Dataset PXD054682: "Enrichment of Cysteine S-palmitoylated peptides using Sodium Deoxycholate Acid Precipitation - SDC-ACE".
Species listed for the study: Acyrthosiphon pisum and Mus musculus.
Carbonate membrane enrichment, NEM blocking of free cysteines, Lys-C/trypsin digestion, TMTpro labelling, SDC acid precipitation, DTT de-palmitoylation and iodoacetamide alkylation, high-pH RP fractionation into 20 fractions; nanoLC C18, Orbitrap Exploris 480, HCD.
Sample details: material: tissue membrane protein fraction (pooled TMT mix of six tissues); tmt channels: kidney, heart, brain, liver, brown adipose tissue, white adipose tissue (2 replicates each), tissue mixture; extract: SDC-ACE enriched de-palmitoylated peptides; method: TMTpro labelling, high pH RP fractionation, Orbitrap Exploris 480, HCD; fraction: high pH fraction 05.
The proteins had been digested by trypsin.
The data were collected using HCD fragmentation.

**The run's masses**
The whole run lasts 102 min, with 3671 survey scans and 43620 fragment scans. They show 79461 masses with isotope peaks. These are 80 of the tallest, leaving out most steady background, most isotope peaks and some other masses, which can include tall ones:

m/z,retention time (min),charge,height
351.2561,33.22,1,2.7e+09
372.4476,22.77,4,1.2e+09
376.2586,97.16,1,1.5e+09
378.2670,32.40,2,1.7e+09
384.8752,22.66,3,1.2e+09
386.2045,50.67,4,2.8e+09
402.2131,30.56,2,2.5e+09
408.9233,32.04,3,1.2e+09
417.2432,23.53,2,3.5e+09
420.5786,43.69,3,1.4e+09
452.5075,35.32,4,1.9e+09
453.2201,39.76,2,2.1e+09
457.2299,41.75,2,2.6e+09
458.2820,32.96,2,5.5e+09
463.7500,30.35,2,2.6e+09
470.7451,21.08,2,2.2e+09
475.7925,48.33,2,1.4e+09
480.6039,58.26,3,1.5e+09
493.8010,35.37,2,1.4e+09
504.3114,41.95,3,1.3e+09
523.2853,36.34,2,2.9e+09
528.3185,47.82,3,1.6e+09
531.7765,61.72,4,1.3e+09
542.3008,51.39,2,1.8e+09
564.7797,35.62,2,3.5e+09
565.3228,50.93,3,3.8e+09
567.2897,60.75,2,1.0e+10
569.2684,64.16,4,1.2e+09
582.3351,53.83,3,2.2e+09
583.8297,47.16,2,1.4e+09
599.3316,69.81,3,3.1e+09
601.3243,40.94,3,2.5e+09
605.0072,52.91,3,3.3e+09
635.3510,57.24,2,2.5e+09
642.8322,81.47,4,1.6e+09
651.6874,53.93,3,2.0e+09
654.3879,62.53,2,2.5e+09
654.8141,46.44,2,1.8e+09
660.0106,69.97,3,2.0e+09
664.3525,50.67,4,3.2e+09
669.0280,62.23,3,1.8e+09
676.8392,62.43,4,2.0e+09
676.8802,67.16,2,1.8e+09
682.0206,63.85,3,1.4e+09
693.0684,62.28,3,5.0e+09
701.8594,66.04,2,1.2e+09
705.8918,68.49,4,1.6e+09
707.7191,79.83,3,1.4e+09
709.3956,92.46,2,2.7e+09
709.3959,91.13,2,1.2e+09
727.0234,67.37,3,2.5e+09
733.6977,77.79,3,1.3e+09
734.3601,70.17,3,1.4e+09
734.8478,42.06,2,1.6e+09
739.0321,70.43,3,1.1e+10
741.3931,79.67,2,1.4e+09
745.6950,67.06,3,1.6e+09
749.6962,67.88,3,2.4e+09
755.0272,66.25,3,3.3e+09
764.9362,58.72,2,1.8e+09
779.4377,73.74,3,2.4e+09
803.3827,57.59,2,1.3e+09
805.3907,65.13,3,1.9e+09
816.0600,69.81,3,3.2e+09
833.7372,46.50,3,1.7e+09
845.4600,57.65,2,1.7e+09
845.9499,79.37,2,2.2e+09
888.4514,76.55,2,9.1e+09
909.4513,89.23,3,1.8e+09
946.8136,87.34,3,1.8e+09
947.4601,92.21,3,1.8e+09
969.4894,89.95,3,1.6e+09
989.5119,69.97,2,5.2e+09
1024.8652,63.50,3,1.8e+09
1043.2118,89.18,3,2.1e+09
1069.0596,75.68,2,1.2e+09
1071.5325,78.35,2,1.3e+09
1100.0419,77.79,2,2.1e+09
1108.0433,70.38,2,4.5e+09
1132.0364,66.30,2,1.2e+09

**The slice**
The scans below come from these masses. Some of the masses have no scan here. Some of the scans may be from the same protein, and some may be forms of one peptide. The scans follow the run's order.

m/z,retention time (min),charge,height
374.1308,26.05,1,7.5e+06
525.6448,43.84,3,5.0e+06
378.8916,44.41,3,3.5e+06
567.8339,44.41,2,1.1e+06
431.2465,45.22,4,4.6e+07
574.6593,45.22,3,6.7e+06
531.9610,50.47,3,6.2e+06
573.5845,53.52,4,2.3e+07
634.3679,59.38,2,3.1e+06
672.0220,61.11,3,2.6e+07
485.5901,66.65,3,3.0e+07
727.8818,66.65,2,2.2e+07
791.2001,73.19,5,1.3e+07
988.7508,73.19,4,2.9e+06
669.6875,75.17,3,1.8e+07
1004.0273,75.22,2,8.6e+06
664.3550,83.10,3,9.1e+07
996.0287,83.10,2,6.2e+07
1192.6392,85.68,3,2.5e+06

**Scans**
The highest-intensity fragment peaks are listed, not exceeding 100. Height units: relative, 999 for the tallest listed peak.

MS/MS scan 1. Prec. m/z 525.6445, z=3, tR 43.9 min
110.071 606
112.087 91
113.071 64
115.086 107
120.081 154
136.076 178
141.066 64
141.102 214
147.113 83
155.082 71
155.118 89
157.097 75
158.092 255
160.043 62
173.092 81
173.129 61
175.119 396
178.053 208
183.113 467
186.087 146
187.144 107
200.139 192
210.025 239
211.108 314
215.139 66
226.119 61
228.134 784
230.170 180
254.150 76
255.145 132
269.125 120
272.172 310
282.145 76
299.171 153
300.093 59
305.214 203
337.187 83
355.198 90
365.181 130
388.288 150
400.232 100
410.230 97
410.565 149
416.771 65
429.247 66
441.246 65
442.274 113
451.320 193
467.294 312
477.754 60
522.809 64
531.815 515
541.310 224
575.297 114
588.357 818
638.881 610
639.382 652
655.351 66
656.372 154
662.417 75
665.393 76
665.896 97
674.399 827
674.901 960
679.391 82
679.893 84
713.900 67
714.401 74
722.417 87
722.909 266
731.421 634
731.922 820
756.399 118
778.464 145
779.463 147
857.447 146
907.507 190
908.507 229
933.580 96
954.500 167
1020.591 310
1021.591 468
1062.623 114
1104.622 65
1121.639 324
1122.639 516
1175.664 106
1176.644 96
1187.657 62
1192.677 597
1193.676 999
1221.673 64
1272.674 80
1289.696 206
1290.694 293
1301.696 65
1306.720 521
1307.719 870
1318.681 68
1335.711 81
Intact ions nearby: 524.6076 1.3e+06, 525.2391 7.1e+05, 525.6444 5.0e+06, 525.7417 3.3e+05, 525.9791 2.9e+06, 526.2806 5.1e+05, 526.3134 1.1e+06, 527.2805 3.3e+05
Top hit: INATLETK(tmtpro)QPR, probability 99%
From: Myosin-6 (Myh6, Q02566) (or a close relative)
Assignments:
- y1, 175.119
- y2, 272.172
- y3, 400.232
- y4^2+, 416.771
- y5, 933.580
- y5^2+, 467.294
- y6, 1062.623
- y6^2+, 531.815
- y8^2+, 638.881
- y9^2+, 674.399
- y10^2+, 731.421
- b2, 228.134
- b3, 299.171
- b8^2+, 588.357
- y1-17, 158.092
- y2-17, 255.145
- y6-18^2+, 522.809
- y9-18^2+, 665.393
- y10-18^2+, 722.417
- y10-17^2+, 722.909
- b2-17, 211.108
- b3-17, 282.145
- a2, 200.139
- TK(tmtpro)Q internal, 662.417
- immonium R-17, 112.087
- intact tag, 305.214
- y8^2+ M+1, 639.382
- y9-18^2+ M+1, 665.896
- y9^2+ M+1, 674.901
- y10^2+ M+1, 731.922

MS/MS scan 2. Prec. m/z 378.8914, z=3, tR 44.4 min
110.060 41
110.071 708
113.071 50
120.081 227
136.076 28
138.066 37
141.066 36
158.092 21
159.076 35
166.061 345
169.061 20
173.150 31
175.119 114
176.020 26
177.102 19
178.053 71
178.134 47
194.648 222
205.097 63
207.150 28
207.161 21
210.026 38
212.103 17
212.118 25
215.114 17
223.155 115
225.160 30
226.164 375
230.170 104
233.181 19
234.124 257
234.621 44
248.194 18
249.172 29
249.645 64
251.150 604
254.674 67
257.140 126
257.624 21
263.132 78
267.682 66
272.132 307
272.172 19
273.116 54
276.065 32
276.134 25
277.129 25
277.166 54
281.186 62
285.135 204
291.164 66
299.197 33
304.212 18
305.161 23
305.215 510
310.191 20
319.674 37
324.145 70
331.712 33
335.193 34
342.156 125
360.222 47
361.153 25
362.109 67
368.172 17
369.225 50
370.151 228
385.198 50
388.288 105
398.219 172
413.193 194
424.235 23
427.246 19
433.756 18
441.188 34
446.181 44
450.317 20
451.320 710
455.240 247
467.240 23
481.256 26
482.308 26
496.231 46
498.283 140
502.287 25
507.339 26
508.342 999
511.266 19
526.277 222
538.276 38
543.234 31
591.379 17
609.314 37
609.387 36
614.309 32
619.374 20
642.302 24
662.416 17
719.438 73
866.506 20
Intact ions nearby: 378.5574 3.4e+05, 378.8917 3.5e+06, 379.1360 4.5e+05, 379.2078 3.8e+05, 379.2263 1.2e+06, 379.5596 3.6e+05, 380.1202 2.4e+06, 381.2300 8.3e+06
Top hit: IHFGATGK(tmtpro), probability 98%
From: Myosin-6 (Myh6, Q02566) (or a close relative)
Assignments:
- y1, 451.320
- y1^2+, 226.164
- y2, 508.342
- y2^2+, 254.674
- y3, 609.387
- y5^2+, 369.225
- b2, 251.150
- b3, 398.219
- b4, 455.240
- b5, 526.277
- y3-18, 591.379
- y4-18, 662.416
- y4-18^2+, 331.712
- y5-18, 719.438
- y5-18^2+, 360.222
- y6-18, 866.506
- y6-18^2+, 433.756
- y7-18^2+, 502.287
- b6-18, 609.314
- b6-18^2+, 305.161
- a2, 223.155
- a4, 427.246
- a5, 498.283
- TG-18 internal, 141.066
- TG internal, 159.076
- FG-28 internal, 177.102
- FG internal, 205.097
- HF-28 internal, 257.140
- FGA internal, 276.134
- HF internal, 285.135
- HFG internal, 342.156
- HFGA internal, 413.193
- immonium H, 110.071
- immonium F, 120.081
- intact tag, 305.215

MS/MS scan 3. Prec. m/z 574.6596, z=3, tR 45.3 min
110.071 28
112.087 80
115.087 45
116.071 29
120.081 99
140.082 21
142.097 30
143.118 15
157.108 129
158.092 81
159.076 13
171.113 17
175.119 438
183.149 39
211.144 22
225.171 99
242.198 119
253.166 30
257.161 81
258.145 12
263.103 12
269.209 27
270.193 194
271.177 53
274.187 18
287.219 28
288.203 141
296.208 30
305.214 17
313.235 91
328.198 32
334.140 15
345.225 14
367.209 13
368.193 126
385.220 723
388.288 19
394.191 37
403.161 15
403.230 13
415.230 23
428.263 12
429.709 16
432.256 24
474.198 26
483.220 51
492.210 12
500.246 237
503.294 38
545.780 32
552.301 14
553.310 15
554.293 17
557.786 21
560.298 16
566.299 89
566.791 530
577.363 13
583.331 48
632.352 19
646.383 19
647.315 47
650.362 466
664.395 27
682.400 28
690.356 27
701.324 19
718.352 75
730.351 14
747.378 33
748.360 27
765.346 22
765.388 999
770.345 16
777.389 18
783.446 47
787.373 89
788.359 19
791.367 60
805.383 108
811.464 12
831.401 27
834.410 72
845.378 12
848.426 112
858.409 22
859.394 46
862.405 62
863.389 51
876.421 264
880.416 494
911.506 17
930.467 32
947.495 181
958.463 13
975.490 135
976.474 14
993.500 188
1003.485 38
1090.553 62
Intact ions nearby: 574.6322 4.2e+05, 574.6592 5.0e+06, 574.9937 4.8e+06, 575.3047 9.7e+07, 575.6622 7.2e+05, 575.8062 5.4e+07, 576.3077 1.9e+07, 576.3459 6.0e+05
Top hit: K(tmtpro)GSSFQTVSALHR, probability 85%
From: Myosin-6 (Myh6, Q02566) (or a close relative)
Assignments:
- y1, 175.119
- y5, 583.331
- y6, 682.400
- y7, 783.446
- y8, 911.506
- b3, 577.363
- b4, 664.395
- b5, 811.464
- y1-18, 157.108
- y1-17, 158.092
- y5-17, 566.299
- b4-18, 646.383
- immonium H, 110.071
- immonium R-17, 112.087
- immonium F, 120.081
- intact tag, 305.214

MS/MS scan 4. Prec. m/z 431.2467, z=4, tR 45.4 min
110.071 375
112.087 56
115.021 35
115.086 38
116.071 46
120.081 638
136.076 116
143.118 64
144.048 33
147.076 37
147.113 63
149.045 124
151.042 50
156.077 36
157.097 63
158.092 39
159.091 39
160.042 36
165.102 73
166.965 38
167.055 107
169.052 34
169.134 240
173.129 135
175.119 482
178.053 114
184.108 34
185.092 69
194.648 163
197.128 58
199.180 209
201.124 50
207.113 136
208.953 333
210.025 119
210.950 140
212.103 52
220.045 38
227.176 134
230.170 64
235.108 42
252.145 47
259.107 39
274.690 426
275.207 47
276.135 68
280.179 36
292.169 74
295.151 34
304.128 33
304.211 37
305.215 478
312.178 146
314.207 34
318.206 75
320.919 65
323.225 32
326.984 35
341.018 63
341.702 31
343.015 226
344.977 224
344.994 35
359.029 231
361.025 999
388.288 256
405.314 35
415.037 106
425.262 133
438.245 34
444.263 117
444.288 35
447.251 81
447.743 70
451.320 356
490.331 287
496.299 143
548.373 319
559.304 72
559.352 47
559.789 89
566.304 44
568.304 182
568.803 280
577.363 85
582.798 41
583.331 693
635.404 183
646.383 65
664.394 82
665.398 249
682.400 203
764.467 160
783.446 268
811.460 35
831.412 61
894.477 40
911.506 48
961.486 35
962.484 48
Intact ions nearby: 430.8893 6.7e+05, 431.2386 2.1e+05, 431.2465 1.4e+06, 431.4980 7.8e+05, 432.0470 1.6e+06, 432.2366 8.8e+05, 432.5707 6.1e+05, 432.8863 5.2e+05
Same neutral mass as scan 3, in a different charge state and at about the same time. Recurring here: scan 3's b3, b4, b5, y1, y5, y6, y7 and y8.
Top hit: K(tmtpro)GSSFQTVSALHR, probability 85% or (tmtpro)-KGSSFQTVSALHR, probability 15%
From: Myosin-6 (Myh6, Q02566) (or a close relative)
Assignments for the first candidate:
- y1, 175.119
- y2, 312.178
- y3, 425.262
- y4, 496.299
- y5, 583.331
- y5^2+, 292.169
- y6, 682.400
- y6^2+, 341.702
- y7, 783.446
- y8, 911.506
- b2, 490.331
- b3, 577.363
- b4, 664.394
- b5, 811.460
- y1-17, 158.092
- y2-17, 295.151
- y5-17, 566.304
- y8-17, 894.477
- y8-18^2+, 447.251
- y8-17^2+, 447.743
- b3-18, 559.352
- b3-18^2+, 280.179
- b4-18, 646.383
- a1, 405.314
- immonium H, 110.071
- immonium R-17, 112.087
- immonium F, 120.081
- intact tag, 305.215

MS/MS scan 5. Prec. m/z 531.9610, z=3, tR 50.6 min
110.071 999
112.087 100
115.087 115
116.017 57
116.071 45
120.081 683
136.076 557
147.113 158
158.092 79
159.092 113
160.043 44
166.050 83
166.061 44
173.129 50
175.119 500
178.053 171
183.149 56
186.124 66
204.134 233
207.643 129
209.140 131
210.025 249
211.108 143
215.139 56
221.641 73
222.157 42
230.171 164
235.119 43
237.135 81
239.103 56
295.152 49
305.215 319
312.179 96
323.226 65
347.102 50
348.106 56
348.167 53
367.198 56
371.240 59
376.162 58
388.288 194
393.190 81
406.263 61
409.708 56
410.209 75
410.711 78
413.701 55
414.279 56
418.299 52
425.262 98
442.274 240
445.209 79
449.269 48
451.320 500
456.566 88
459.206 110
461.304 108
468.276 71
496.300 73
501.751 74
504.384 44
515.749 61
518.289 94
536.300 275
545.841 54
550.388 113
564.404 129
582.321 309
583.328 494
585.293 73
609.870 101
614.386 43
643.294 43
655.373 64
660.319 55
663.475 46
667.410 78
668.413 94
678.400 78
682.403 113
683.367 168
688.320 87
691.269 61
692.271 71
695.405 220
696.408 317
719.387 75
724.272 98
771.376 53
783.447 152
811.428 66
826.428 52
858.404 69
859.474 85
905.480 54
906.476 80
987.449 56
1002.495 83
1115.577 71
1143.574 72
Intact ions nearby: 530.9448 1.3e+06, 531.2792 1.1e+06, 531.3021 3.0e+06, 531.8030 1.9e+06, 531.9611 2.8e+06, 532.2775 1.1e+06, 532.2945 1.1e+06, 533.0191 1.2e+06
Against scan 3, this peptide measures about 128.10 Da lighter. Recurring here: scan 3's y1, y5, y6 and y7. Shifted by that mass: that scan's b3 to 449.269 (b2 here), b4 to 536.300 (b3 here), b5 to 683.367 (b4 here).
Top hit: (tmtpro)-GSSFQTVSALHR, probability 99%
From: Myosin-6 (Myh6, Q02566) (or a close relative)
Assignments:
- y1, 175.119
- y2, 312.179
- y3, 425.262
- y4, 496.300
- y5, 583.328
- y6, 682.403
- y7, 783.447
- b2, 449.269
- b3, 536.300
- b4, 683.367
- b5, 811.428
- y1-17, 158.092
- y2-17, 295.152
- b3-18, 518.289
- a4, 655.373
- immonium H, 110.071
- immonium R-17, 112.087
- immonium F, 120.081
- intact tag, 305.215

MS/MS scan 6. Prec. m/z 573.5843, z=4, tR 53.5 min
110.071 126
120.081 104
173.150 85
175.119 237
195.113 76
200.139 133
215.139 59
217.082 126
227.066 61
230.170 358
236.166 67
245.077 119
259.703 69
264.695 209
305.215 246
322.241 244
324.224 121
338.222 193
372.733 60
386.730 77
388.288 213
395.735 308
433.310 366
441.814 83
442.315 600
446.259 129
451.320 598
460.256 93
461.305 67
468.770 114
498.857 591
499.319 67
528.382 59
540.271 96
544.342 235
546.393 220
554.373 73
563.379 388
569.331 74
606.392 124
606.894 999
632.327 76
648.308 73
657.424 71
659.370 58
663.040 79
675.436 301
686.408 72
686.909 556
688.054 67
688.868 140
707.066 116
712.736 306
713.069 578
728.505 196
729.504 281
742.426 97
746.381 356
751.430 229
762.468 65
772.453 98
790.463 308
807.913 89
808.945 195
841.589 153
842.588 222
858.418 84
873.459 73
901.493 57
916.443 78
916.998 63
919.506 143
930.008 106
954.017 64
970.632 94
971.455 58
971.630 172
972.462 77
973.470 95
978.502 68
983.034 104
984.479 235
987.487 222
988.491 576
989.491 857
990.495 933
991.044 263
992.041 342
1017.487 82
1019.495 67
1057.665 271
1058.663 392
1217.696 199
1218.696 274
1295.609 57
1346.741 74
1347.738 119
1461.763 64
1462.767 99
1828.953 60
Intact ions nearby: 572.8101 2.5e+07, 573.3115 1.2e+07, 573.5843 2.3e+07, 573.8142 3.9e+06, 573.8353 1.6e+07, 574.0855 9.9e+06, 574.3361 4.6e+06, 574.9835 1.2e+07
Top hit: K(tmtpro)LEDEC(cam)SELK(tmtpro)K(tmtpro), probability 65% or (tmtpro)-KLEDEC(cam)SELK(tmtpro)K(tmtpro), probability 35%
From: Myosin-6 (Myh6, Q02566) (or a close relative)
Assignments for the first candidate:
- y1, 451.320
- y2^2+, 442.315
- y3^2+, 498.857
- y4^2+, 563.379
- y5^2+, 606.894
- y6^2+, 686.909
- y7^2+, 751.430
- y8^2+, 808.945
- y9^2+, 873.459
- y10^2+, 930.008
- b2, 546.393
- b3, 675.436
- b3^2+, 338.222
- b4, 790.463
- b4^2+, 395.735
- b5, 919.506
- b5^2+, 460.256
- b6^2+, 540.271
- b8, 1295.609
- b8^2+, 648.308
- y1-18, 433.310
- y4-18^2+, 554.373
- y7-18^2+, 742.426
- b2-18, 528.382
- b2-18^2+, 264.695
- b3-18, 657.424
- b4-18, 772.453
- b4-18^2+, 386.730
- b5-18, 901.493
- a4, 762.468
- p-17^4+, 569.331
- intact tag, 305.215

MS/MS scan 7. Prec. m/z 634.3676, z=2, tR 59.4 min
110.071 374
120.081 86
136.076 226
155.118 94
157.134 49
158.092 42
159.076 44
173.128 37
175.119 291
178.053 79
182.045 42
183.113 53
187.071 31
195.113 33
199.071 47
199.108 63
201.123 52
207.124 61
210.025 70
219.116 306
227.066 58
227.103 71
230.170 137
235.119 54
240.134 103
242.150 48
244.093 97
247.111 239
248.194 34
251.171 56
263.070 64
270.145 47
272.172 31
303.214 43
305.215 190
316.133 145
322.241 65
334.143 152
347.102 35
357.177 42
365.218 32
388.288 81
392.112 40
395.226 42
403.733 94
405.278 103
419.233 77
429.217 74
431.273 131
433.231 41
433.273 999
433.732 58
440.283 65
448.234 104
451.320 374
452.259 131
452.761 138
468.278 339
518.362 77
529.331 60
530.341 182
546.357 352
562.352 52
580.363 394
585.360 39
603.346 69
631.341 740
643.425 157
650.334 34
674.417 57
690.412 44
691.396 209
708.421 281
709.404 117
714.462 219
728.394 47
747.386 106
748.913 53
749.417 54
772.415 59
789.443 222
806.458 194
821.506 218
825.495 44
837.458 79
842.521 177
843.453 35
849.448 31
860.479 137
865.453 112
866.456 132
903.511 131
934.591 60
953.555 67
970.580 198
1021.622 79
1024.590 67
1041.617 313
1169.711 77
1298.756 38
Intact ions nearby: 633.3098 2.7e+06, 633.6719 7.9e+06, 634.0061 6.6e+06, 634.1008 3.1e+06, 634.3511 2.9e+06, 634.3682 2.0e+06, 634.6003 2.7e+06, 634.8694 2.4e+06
Top hit: M(ox)VSLLQEK(tmtpro), probability 99%
From: Myosin-6 (Myh6, Q02566) (or a close relative)
Assignments:
- y1, 451.320
- y2, 580.363
- y3, 708.421
- y4, 821.506
- y5, 934.591
- y6, 1021.622
- b2, 247.111
- b3, 334.143
- y2-18, 562.352
- y3-18, 690.412
- y3-17, 691.396
- b2-64, 183.113
- b3-64, 270.145
- b3-18, 316.133
- b4-18, 429.217
- a2, 219.116
- intact tag, 305.215

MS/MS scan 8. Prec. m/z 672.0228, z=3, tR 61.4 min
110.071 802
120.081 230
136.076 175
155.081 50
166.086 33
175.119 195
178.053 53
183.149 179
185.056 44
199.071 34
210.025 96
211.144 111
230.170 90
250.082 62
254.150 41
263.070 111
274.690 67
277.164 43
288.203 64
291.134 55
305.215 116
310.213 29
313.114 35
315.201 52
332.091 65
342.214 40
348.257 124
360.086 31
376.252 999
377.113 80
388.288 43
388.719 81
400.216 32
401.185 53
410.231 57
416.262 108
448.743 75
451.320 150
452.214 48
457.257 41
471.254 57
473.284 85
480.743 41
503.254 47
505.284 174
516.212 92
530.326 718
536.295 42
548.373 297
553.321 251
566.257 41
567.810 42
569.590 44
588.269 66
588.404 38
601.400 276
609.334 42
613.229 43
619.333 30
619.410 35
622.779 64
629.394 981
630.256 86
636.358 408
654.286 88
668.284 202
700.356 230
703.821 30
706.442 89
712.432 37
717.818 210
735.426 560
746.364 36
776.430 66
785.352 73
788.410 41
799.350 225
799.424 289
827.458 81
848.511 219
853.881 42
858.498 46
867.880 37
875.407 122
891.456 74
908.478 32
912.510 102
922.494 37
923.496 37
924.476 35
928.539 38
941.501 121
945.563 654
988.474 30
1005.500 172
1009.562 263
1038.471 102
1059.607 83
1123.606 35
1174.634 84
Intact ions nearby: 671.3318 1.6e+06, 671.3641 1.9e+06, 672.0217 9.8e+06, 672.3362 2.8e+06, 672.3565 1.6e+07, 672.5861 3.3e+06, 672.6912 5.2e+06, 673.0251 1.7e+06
Top hit: (tmtpro)-APGVM(ox)DNPLVM(ox)HQLR, probability 99%
From: Myosin-6 (Myh6, Q02566)
Assignments:
- y1, 175.119
- y2, 288.203
- y3, 416.262
- y4, 553.321
- y4^2+, 277.164
- y5, 700.356
- y6, 799.424
- y6^2+, 400.216
- y7, 912.510
- y8, 1009.562
- y8^2+, 505.284
- y9, 1123.606
- b1, 376.252
- b3, 530.326
- b4, 629.394
- b5, 776.430
- b6, 891.456
- b7, 1005.500
- y4-17, 536.295
- y5-64, 636.358
- y6-64, 735.426
- y7-64, 848.511
- y8-64, 945.563
- y8-64^2+, 473.284
- y9-64, 1059.607
- y10-64, 1174.634
- b5-64, 712.432
- b6-64, 827.458
- b7-64, 941.501
- b7-17, 988.474
- a1, 348.257
- a4, 601.400
- PG internal, 155.081
- PL-28 internal, 183.149
- PL internal, 211.144
- PGV internal, 254.150
- M(ox)D internal, 263.070
- PLV internal, 310.213
- M(ox)DN internal, 377.113
- PGVM(ox) internal, 401.185
- PGVM(ox)D internal, 516.212
- PGVM(ox)DN internal, 630.256
- immonium H, 110.071
- intact tag, 305.215

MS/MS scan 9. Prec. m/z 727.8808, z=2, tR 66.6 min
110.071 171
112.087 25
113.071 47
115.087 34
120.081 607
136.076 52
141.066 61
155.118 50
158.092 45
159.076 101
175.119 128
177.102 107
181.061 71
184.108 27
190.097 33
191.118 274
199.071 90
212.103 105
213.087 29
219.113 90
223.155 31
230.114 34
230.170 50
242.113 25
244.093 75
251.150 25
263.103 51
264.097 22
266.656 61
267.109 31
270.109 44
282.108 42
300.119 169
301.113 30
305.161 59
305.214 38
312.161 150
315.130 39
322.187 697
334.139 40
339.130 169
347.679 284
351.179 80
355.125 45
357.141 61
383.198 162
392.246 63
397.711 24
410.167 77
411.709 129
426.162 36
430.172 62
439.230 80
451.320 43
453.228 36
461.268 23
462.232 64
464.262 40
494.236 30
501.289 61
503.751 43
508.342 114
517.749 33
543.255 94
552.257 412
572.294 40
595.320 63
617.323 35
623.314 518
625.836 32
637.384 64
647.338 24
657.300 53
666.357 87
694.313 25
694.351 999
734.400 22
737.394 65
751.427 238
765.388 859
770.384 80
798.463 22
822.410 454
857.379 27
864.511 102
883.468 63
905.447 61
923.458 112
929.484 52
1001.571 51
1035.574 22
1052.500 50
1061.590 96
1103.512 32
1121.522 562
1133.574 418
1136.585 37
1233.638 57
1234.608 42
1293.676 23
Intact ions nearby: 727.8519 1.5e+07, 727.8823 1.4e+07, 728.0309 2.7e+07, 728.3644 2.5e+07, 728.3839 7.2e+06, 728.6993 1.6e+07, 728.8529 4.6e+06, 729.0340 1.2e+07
Top hit: GFPNRILYGDFR, probability 99%
From: Myosin-6 (Myh6, Q02566) (or a close relative)
Assignments:
- y1, 175.119
- y2, 322.187
- y4, 494.236
- y5, 657.300
- y6, 770.384
- y7, 883.468
- y10^2+, 625.836
- b5, 572.294
- b7, 798.463
- b10, 1133.574
- y1-17, 158.092
- y2-17, 305.161
- y9-17, 1136.585
- y10-17, 1233.638
- y10-17^2+, 617.323
- a2, 177.102
- immonium R-17, 112.087
- immonium F, 120.081
- immonium Y, 136.076

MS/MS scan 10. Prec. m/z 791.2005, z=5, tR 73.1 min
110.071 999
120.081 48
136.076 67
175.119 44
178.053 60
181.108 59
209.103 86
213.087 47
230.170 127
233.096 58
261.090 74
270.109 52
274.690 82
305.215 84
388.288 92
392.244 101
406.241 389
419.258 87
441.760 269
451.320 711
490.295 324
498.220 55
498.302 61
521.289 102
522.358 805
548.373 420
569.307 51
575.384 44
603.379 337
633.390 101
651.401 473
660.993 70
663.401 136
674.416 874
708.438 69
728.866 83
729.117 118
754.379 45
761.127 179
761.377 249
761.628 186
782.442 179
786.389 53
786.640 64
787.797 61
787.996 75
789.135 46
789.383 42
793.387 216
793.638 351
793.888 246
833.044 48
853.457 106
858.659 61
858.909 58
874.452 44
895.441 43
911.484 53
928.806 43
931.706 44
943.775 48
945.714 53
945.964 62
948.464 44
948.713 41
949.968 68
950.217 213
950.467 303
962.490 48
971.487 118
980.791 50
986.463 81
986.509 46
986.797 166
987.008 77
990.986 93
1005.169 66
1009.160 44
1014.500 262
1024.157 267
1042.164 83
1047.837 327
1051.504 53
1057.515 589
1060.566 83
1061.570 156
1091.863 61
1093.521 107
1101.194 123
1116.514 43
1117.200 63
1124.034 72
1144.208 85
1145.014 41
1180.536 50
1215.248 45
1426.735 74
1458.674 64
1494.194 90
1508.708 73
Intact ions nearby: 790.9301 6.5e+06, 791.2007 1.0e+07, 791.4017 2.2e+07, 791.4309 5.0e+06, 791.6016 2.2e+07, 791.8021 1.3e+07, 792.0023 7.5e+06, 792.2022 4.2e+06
Top hit: (tmtpro)-NALAHALQSSRHDC(cam)DLLREQYEEEMEAK(tmtpro), probability 99%
From: Myosin-6 (Myh6, Q02566)
Assignments:
- y1, 451.320
- y2, 522.358
- y3, 651.401
- y4, 782.442
- y5, 911.484
- y13^2+, 986.509
- y15^2+, 1124.034
- y20^3+, 943.775
- y21^3+, 986.463
- y22^3+, 1024.157
- y23^3+, 1047.837
- y24^3+, 1093.521
- y25^3+, 1117.200
- b1, 419.258
- b2, 490.295
- b3, 603.379
- b4, 674.416
- b5^2+, 406.241
- b6^2+, 441.760
- b7^2+, 498.302
- b13^2+, 853.457
- b13^3+, 569.307
- b15^2+, 990.986
- b15^3+, 660.993
- b22^3+, 971.487
- b23^3+, 1014.500
- b24^3+, 1057.515
- b25^3+, 1101.194
- b26^3+, 1144.208
- y3-18, 633.390
- a3, 575.384
- p-17^5+, 787.797
- AH-28 internal, 181.108
- AH internal, 209.103
- EM-28 internal, 233.096
- EM internal, 261.090
- immonium H, 110.071
- immonium Y, 136.076
- intact tag, 305.215
- p-17^5+ M+1, 787.996
- y21^3+ M+1, 986.797
- y13^2+ M+1, 987.008

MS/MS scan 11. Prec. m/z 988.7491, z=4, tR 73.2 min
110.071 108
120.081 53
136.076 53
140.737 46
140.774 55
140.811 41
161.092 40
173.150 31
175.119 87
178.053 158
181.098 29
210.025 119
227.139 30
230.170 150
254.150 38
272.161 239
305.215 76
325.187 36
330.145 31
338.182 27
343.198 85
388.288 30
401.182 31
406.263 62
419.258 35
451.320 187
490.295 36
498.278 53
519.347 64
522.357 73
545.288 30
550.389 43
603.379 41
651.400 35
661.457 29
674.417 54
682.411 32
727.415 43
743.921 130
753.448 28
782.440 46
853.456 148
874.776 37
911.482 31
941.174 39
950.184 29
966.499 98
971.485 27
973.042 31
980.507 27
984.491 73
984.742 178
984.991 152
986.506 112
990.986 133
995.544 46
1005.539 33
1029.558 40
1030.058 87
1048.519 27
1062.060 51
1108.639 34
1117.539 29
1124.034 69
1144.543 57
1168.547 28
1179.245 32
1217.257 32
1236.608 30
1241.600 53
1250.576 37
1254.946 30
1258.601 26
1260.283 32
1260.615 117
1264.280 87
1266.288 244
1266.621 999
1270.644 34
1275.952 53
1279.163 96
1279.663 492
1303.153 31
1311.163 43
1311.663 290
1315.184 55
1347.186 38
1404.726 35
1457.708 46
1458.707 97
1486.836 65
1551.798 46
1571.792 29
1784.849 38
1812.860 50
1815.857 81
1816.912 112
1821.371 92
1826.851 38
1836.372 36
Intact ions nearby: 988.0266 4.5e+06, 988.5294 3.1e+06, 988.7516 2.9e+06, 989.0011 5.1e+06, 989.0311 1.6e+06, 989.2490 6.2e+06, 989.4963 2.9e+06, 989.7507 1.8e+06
Same neutral mass as scan 10, in a different charge state and at about the same time. The peaks in common include scan 10's b22^3+, y1, y2, y3, y4, y5, y13^2+ and y15^2+.
Top hit: (tmtpro)-NALAHALQSSRHDC(cam)DLLREQYEEEMEAK(tmtpro), probability 90%
From: Myosin-6 (Myh6, Q02566)
Assignments:
- y1, 451.320
- y2, 522.357
- y3, 651.400
- y4, 782.440
- y5, 911.482
- y13^2+, 986.506
- y15^2+, 1124.034
- b1, 419.258
- b2, 490.295
- b3, 603.379
- b4, 674.417
- b11^2+, 727.415
- b13^2+, 853.456
- b15^2+, 990.986
- b22^3+, 971.485
- p-17^4+, 984.491
- immonium H, 110.071
- immonium Y, 136.076
- intact tag, 305.215
- p-17^4+ M+1, 984.742
- p-17^4+ M+2, 984.991

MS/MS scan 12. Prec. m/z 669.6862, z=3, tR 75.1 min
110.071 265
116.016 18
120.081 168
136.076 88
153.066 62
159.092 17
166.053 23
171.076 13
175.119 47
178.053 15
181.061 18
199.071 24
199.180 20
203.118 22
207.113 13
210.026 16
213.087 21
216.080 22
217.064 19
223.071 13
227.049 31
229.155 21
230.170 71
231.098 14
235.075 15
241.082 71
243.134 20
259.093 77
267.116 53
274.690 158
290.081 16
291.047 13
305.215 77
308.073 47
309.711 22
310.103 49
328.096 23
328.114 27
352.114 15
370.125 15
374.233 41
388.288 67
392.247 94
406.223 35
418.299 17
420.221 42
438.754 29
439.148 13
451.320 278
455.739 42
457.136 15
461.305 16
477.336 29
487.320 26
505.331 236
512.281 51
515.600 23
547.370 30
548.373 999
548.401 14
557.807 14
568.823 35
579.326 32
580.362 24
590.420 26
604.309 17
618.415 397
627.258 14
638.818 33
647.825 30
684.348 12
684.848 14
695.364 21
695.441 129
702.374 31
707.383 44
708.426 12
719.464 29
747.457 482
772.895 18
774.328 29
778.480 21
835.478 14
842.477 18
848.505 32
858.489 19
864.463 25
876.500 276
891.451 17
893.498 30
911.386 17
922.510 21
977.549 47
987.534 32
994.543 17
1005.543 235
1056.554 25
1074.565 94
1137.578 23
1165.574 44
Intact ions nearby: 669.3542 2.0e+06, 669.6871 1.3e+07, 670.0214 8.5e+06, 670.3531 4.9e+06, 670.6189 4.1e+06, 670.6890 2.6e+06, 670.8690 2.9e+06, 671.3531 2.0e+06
Top hit: (tmtpro)-SILEEEC(cam)M(ox)FPK(tmtpro), probability 99%
From: Myosin-6 (Myh6, Q02566) (or a close relative)
Assignments:
- y1, 451.320
- y2, 548.373
- y2^2+, 274.690
- y3, 695.441
- y4, 842.477
- b1, 392.247
- b2, 505.331
- b3, 618.415
- b4, 747.457
- b5, 876.500
- b6, 1005.543
- b7, 1165.574
- y4-64, 778.480
- b2-18, 487.320
- b5-18, 858.489
- b6-18, 987.534
- a2, 477.336
- a3, 590.420
- a4, 719.464
- a5, 848.505
- a6, 977.549
- a7, 1137.578
- EE-28 internal, 231.098
- EE-18 internal, 241.082
- LE internal, 243.134
- EE internal, 259.093
- EC(cam) internal, 290.081
- C(cam)M(ox) internal, 308.073
- immonium F, 120.081
- intact tag, 305.215

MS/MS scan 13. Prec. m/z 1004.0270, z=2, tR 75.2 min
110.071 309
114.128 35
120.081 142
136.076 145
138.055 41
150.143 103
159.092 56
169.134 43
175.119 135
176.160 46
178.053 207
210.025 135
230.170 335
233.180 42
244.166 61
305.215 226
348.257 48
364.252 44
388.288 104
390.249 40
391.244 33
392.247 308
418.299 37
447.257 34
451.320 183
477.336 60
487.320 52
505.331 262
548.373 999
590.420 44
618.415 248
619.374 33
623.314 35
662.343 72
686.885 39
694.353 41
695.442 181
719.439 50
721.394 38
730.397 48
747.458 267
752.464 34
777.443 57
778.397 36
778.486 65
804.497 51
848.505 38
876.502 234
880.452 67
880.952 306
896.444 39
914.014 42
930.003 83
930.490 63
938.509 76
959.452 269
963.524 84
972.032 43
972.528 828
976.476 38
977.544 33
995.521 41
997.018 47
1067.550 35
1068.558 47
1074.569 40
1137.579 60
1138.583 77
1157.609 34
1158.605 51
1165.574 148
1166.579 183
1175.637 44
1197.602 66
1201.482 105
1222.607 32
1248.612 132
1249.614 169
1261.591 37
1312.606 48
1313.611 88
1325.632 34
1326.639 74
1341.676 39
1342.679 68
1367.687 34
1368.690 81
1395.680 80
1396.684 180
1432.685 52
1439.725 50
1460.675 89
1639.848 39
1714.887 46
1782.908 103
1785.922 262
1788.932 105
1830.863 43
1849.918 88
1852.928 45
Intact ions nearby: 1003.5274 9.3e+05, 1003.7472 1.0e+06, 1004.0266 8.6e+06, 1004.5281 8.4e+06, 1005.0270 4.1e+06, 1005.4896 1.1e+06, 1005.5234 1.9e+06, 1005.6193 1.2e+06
The same neutral mass as scan 12, at another charge and at about the same time. Shared peaks include scan 12's b2, b3, b4, b5, b7, y1, y2 and y3.
Top hit: (tmtpro)-SILEEEC(cam)M(ox)FPK(tmtpro), probability 99%
From: Myosin-6 (Myh6, Q02566) (or a close relative)
Assignments:
- y1, 451.320
- y2, 548.373
- y3, 695.442
- b1, 392.247
- b2, 505.331
- b3, 618.415
- b4, 747.458
- b5, 876.502
- b7, 1165.574
- b8, 1312.606
- y5-64, 938.509
- y6-64, 1067.550
- y8-64, 1325.632
- b2-18, 487.320
- b8-64, 1248.612
- b9-64, 1395.680
- a1, 364.252
- a2, 477.336
- a3, 590.420
- a5, 848.505
- a7, 1137.579
- p-64^2+, 972.032
- p-17^2+, 995.521
- immonium F, 120.081
- intact tag, 305.215
- a7 M+1, 1138.583
- b7 M+1, 1166.579
- b8-64 M+1, 1249.614

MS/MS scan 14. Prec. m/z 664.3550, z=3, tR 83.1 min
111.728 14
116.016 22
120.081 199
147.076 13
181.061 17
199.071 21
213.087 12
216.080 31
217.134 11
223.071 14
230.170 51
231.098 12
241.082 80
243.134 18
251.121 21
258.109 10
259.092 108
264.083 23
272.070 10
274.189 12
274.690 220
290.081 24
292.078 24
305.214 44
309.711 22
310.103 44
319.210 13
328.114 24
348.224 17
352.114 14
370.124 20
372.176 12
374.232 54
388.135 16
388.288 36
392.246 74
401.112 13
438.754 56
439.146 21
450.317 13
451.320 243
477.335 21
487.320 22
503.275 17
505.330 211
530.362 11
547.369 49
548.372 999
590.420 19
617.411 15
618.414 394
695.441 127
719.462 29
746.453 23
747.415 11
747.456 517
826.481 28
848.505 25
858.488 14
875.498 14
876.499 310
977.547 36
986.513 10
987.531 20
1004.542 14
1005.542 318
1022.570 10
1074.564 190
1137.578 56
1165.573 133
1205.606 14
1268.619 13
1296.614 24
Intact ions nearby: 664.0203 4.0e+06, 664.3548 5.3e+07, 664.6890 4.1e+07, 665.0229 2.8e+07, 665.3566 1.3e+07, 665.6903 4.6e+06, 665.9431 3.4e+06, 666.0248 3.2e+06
Relative to scan 12, this peptide measures about 15.99 Da lighter. Recurring here: that scan's b4, b5, b6, b7, y1, y2, y2^2+ and y3. Shifted by that mass: scan 12's y4 to 826.481.
Top hit: (tmtpro)-SILEEEC(cam)MFPK(tmtpro), probability 99%
From: Myosin-6 (Myh6, Q02566) (or a close relative)
Assignments:
- y1, 451.320
- y2, 548.372
- y2^2+, 274.690
- y3, 695.441
- y3^2+, 348.224
- y4, 826.481
- y5, 986.513
- b1, 392.246
- b2, 505.330
- b3, 618.414
- b4, 747.456
- b5, 876.499
- b6, 1005.542
- b7, 1165.573
- b8, 1296.614
- y2-18, 530.362
- b2-18, 487.320
- b5-18, 858.488
- b6-18, 987.531
- a2, 477.335
- a3, 590.420
- a4, 719.462
- a5, 848.505
- a6, 977.547
- a7, 1137.578
- a8, 1268.619
- EE-28 internal, 231.098
- EE-18 internal, 241.082
- LE internal, 243.134
- EE internal, 259.092
- C(cam)M-28 internal, 264.083
- EC(cam)-18 internal, 272.070
- EC(cam) internal, 290.081
- C(cam)M internal, 292.078
- EEE-18 internal, 370.124
- LEE internal, 372.176
- EEE internal, 388.135
- C(cam)MF internal, 439.146
- immonium F, 120.081
- intact tag, 305.214

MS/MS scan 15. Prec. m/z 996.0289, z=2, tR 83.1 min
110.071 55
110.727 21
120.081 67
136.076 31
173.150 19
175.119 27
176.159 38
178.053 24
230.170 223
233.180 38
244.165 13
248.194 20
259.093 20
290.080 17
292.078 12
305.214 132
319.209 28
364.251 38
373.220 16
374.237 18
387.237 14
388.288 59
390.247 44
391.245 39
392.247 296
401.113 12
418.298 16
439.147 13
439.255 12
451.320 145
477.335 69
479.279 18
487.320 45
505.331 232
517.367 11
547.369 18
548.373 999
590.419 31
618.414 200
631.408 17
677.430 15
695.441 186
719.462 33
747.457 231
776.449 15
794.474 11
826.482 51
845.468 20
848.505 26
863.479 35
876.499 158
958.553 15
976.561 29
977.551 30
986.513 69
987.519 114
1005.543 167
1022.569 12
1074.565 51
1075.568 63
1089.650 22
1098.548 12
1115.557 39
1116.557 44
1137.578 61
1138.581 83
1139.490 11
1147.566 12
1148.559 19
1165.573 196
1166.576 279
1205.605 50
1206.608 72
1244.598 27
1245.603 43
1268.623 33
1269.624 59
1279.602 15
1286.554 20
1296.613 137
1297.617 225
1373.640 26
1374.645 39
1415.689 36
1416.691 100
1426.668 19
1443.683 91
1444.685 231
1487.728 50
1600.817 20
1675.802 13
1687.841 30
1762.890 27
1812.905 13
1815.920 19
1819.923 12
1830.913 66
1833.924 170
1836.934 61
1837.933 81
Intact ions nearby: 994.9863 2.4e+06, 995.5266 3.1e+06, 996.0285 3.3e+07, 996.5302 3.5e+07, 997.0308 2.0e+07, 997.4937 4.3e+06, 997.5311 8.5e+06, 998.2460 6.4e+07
Same neutral mass as scan 14, at another charge and at about the same time. Recurring here: scan 14's b6, b7, b8, y1, y2, y3, y4 and y5.
Top hit: (tmtpro)-SILEEEC(cam)MFPK(tmtpro), probability 99%
From: Myosin-6 (Myh6, Q02566) (or a close relative)
Assignments:
- y1, 451.320
- y2, 548.373
- y3, 695.441
- y4, 826.482
- y5, 986.513
- y6, 1115.557
- y7, 1244.598
- y8, 1373.640
- b1, 392.247
- b2, 505.331
- b3, 618.414
- b4, 747.457
- b5, 876.499
- b6, 1005.543
- b7, 1165.573
- b8, 1296.613
- b9, 1443.683
- y3-18, 677.430
- b2-18, 487.320
- b7-18, 1147.566
- a1, 364.251
- a2, 477.335
- a3, 590.419
- a4, 719.462
- a5, 848.505
- a6, 977.551
- a7, 1137.578
- a8, 1268.623
- a9, 1415.689
- p-17^2+, 987.519
- EE internal, 259.093
- EC(cam) internal, 290.080
- C(cam)M internal, 292.078
- C(cam)MF internal, 439.147
- immonium F, 120.081
- intact tag, 305.214
- y6 M+1, 1116.557
- a7 M+1, 1138.581
- b7 M+1, 1166.576
- y8 M+1, 1374.645

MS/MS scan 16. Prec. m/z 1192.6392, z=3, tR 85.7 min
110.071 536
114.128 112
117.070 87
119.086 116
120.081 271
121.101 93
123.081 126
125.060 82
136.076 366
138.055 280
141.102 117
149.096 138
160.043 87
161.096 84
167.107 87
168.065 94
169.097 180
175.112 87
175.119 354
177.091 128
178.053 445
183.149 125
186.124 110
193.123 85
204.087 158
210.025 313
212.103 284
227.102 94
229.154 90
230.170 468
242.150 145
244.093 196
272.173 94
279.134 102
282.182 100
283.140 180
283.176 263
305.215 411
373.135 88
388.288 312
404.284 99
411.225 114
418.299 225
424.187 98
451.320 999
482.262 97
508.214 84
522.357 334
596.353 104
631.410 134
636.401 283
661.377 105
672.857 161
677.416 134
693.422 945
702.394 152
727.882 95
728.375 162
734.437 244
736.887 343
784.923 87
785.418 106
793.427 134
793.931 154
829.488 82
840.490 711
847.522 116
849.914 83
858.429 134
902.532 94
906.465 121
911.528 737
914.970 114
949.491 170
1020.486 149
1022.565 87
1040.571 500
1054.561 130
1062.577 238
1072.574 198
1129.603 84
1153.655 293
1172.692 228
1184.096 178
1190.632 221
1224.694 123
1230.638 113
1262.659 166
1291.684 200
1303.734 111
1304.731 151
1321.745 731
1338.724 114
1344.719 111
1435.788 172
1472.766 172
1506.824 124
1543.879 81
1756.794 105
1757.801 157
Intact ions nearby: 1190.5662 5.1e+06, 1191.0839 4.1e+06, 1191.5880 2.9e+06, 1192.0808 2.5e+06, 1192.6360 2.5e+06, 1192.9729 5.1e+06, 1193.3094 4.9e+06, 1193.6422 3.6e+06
Top hit: ENPNANK(tmtpro)GTLEDQIIQANPALEAFGNAK(tmtpro), probability 99%
From: Myosin-6 (Myh6, Q02566)
Assignments:
- y1, 451.320
- y2, 522.357
- y3, 636.401
- y4, 693.422
- y5, 840.490
- y6, 911.528
- y7, 1040.571
- y8, 1153.655
- y9, 1224.694
- y10, 1321.745
- y10^2+, 661.377
- y11, 1435.788
- y12, 1506.824
- b2, 244.093
- b7, 1072.574
- b8, 1129.603
- b9, 1230.638
- b11, 1472.766
- b11^2+, 736.887
- b13^2+, 858.429
- b14^2+, 914.970
- y7-18, 1022.565
- y10-18, 1303.734
- b5-18, 508.214
- b7-18, 1054.561
- b11-18^2+, 727.882
- b11-17^2+, 728.375
- b13-17^2+, 849.914
- b14-17^2+, 906.465
- PA-28 internal, 141.102
- PA internal, 169.097
- NP internal, 212.103
- QI internal, 242.150
- PAL internal, 282.182
- PNA internal, 283.140
- EDQ internal, 373.135
- PALE internal, 411.225
- PALEA internal, 482.262
- PNANK(tmtpro) internal, 829.488
- immonium F, 120.081
- intact tag, 305.215
- y10-18 M+1, 1304.731

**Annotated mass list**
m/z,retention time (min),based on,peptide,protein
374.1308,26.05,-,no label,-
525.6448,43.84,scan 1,INATLETK(tmtpro)QPR,Myh6 (or a close relative)
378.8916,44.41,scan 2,IHFGATGK(tmtpro),Myh6 (or a close relative)
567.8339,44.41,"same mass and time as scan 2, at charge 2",IHFGATGK(tmtpro),Myh6 (or a close relative)
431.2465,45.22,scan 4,K(tmtpro)GSSFQTVSALHR (site uncertain),Myh6 (or a close relative)
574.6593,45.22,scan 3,K(tmtpro)GSSFQTVSALHR,Myh6 (or a close relative)
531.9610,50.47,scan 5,(tmtpro)-GSSFQTVSALHR,Myh6 (or a close relative)
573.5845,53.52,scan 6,K(tmtpro)LEDEC(cam)SELK(tmtpro)K(tmtpro) (site uncertain),Myh6 (or a close relative)
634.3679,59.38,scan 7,M(ox)VSLLQEK(tmtpro),Myh6 (or a close relative)
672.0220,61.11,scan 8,(tmtpro)-APGVM(ox)DNPLVM(ox)HQLR,Myh6
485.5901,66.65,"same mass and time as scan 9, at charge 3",GFPNRILYGDFR,Myh6 (or a close relative)
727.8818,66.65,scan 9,GFPNRILYGDFR,Myh6 (or a close relative)
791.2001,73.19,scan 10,(tmtpro)-NALAHALQSSRHDC(cam)DLLREQYEEEMEAK(tmtpro),Myh6
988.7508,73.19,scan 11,(tmtpro)-NALAHALQSSRHDC(cam)DLLREQYEEEMEAK(tmtpro),Myh6
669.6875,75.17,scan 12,(tmtpro)-SILEEEC(cam)M(ox)FPK(tmtpro),Myh6 (or a close relative)
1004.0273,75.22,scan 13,(tmtpro)-SILEEEC(cam)M(ox)FPK(tmtpro),Myh6 (or a close relative)
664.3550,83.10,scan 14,(tmtpro)-SILEEEC(cam)MFPK(tmtpro),Myh6 (or a close relative)
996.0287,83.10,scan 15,(tmtpro)-SILEEEC(cam)MFPK(tmtpro),Myh6 (or a close relative)
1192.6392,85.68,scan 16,ENPNANK(tmtpro)GTLEDQIIQANPALEAFGNAK(tmtpro),Myh6

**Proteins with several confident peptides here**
- Scans 1, 2, 3, 4, 5, 6, 7, 8, 9, 10, 11, 12, 13, 14, 15 and 16: 11 peptides of Myosin-6 (Myh6, Q02566). These scans cover residues 208-235, 251-258, 444-454, 533-543, 642-654, 682-696, 710-721, 879-886, 944-954 and 1329-1356 of its 1938 residues. 8 of the peptides could also come from a close relative.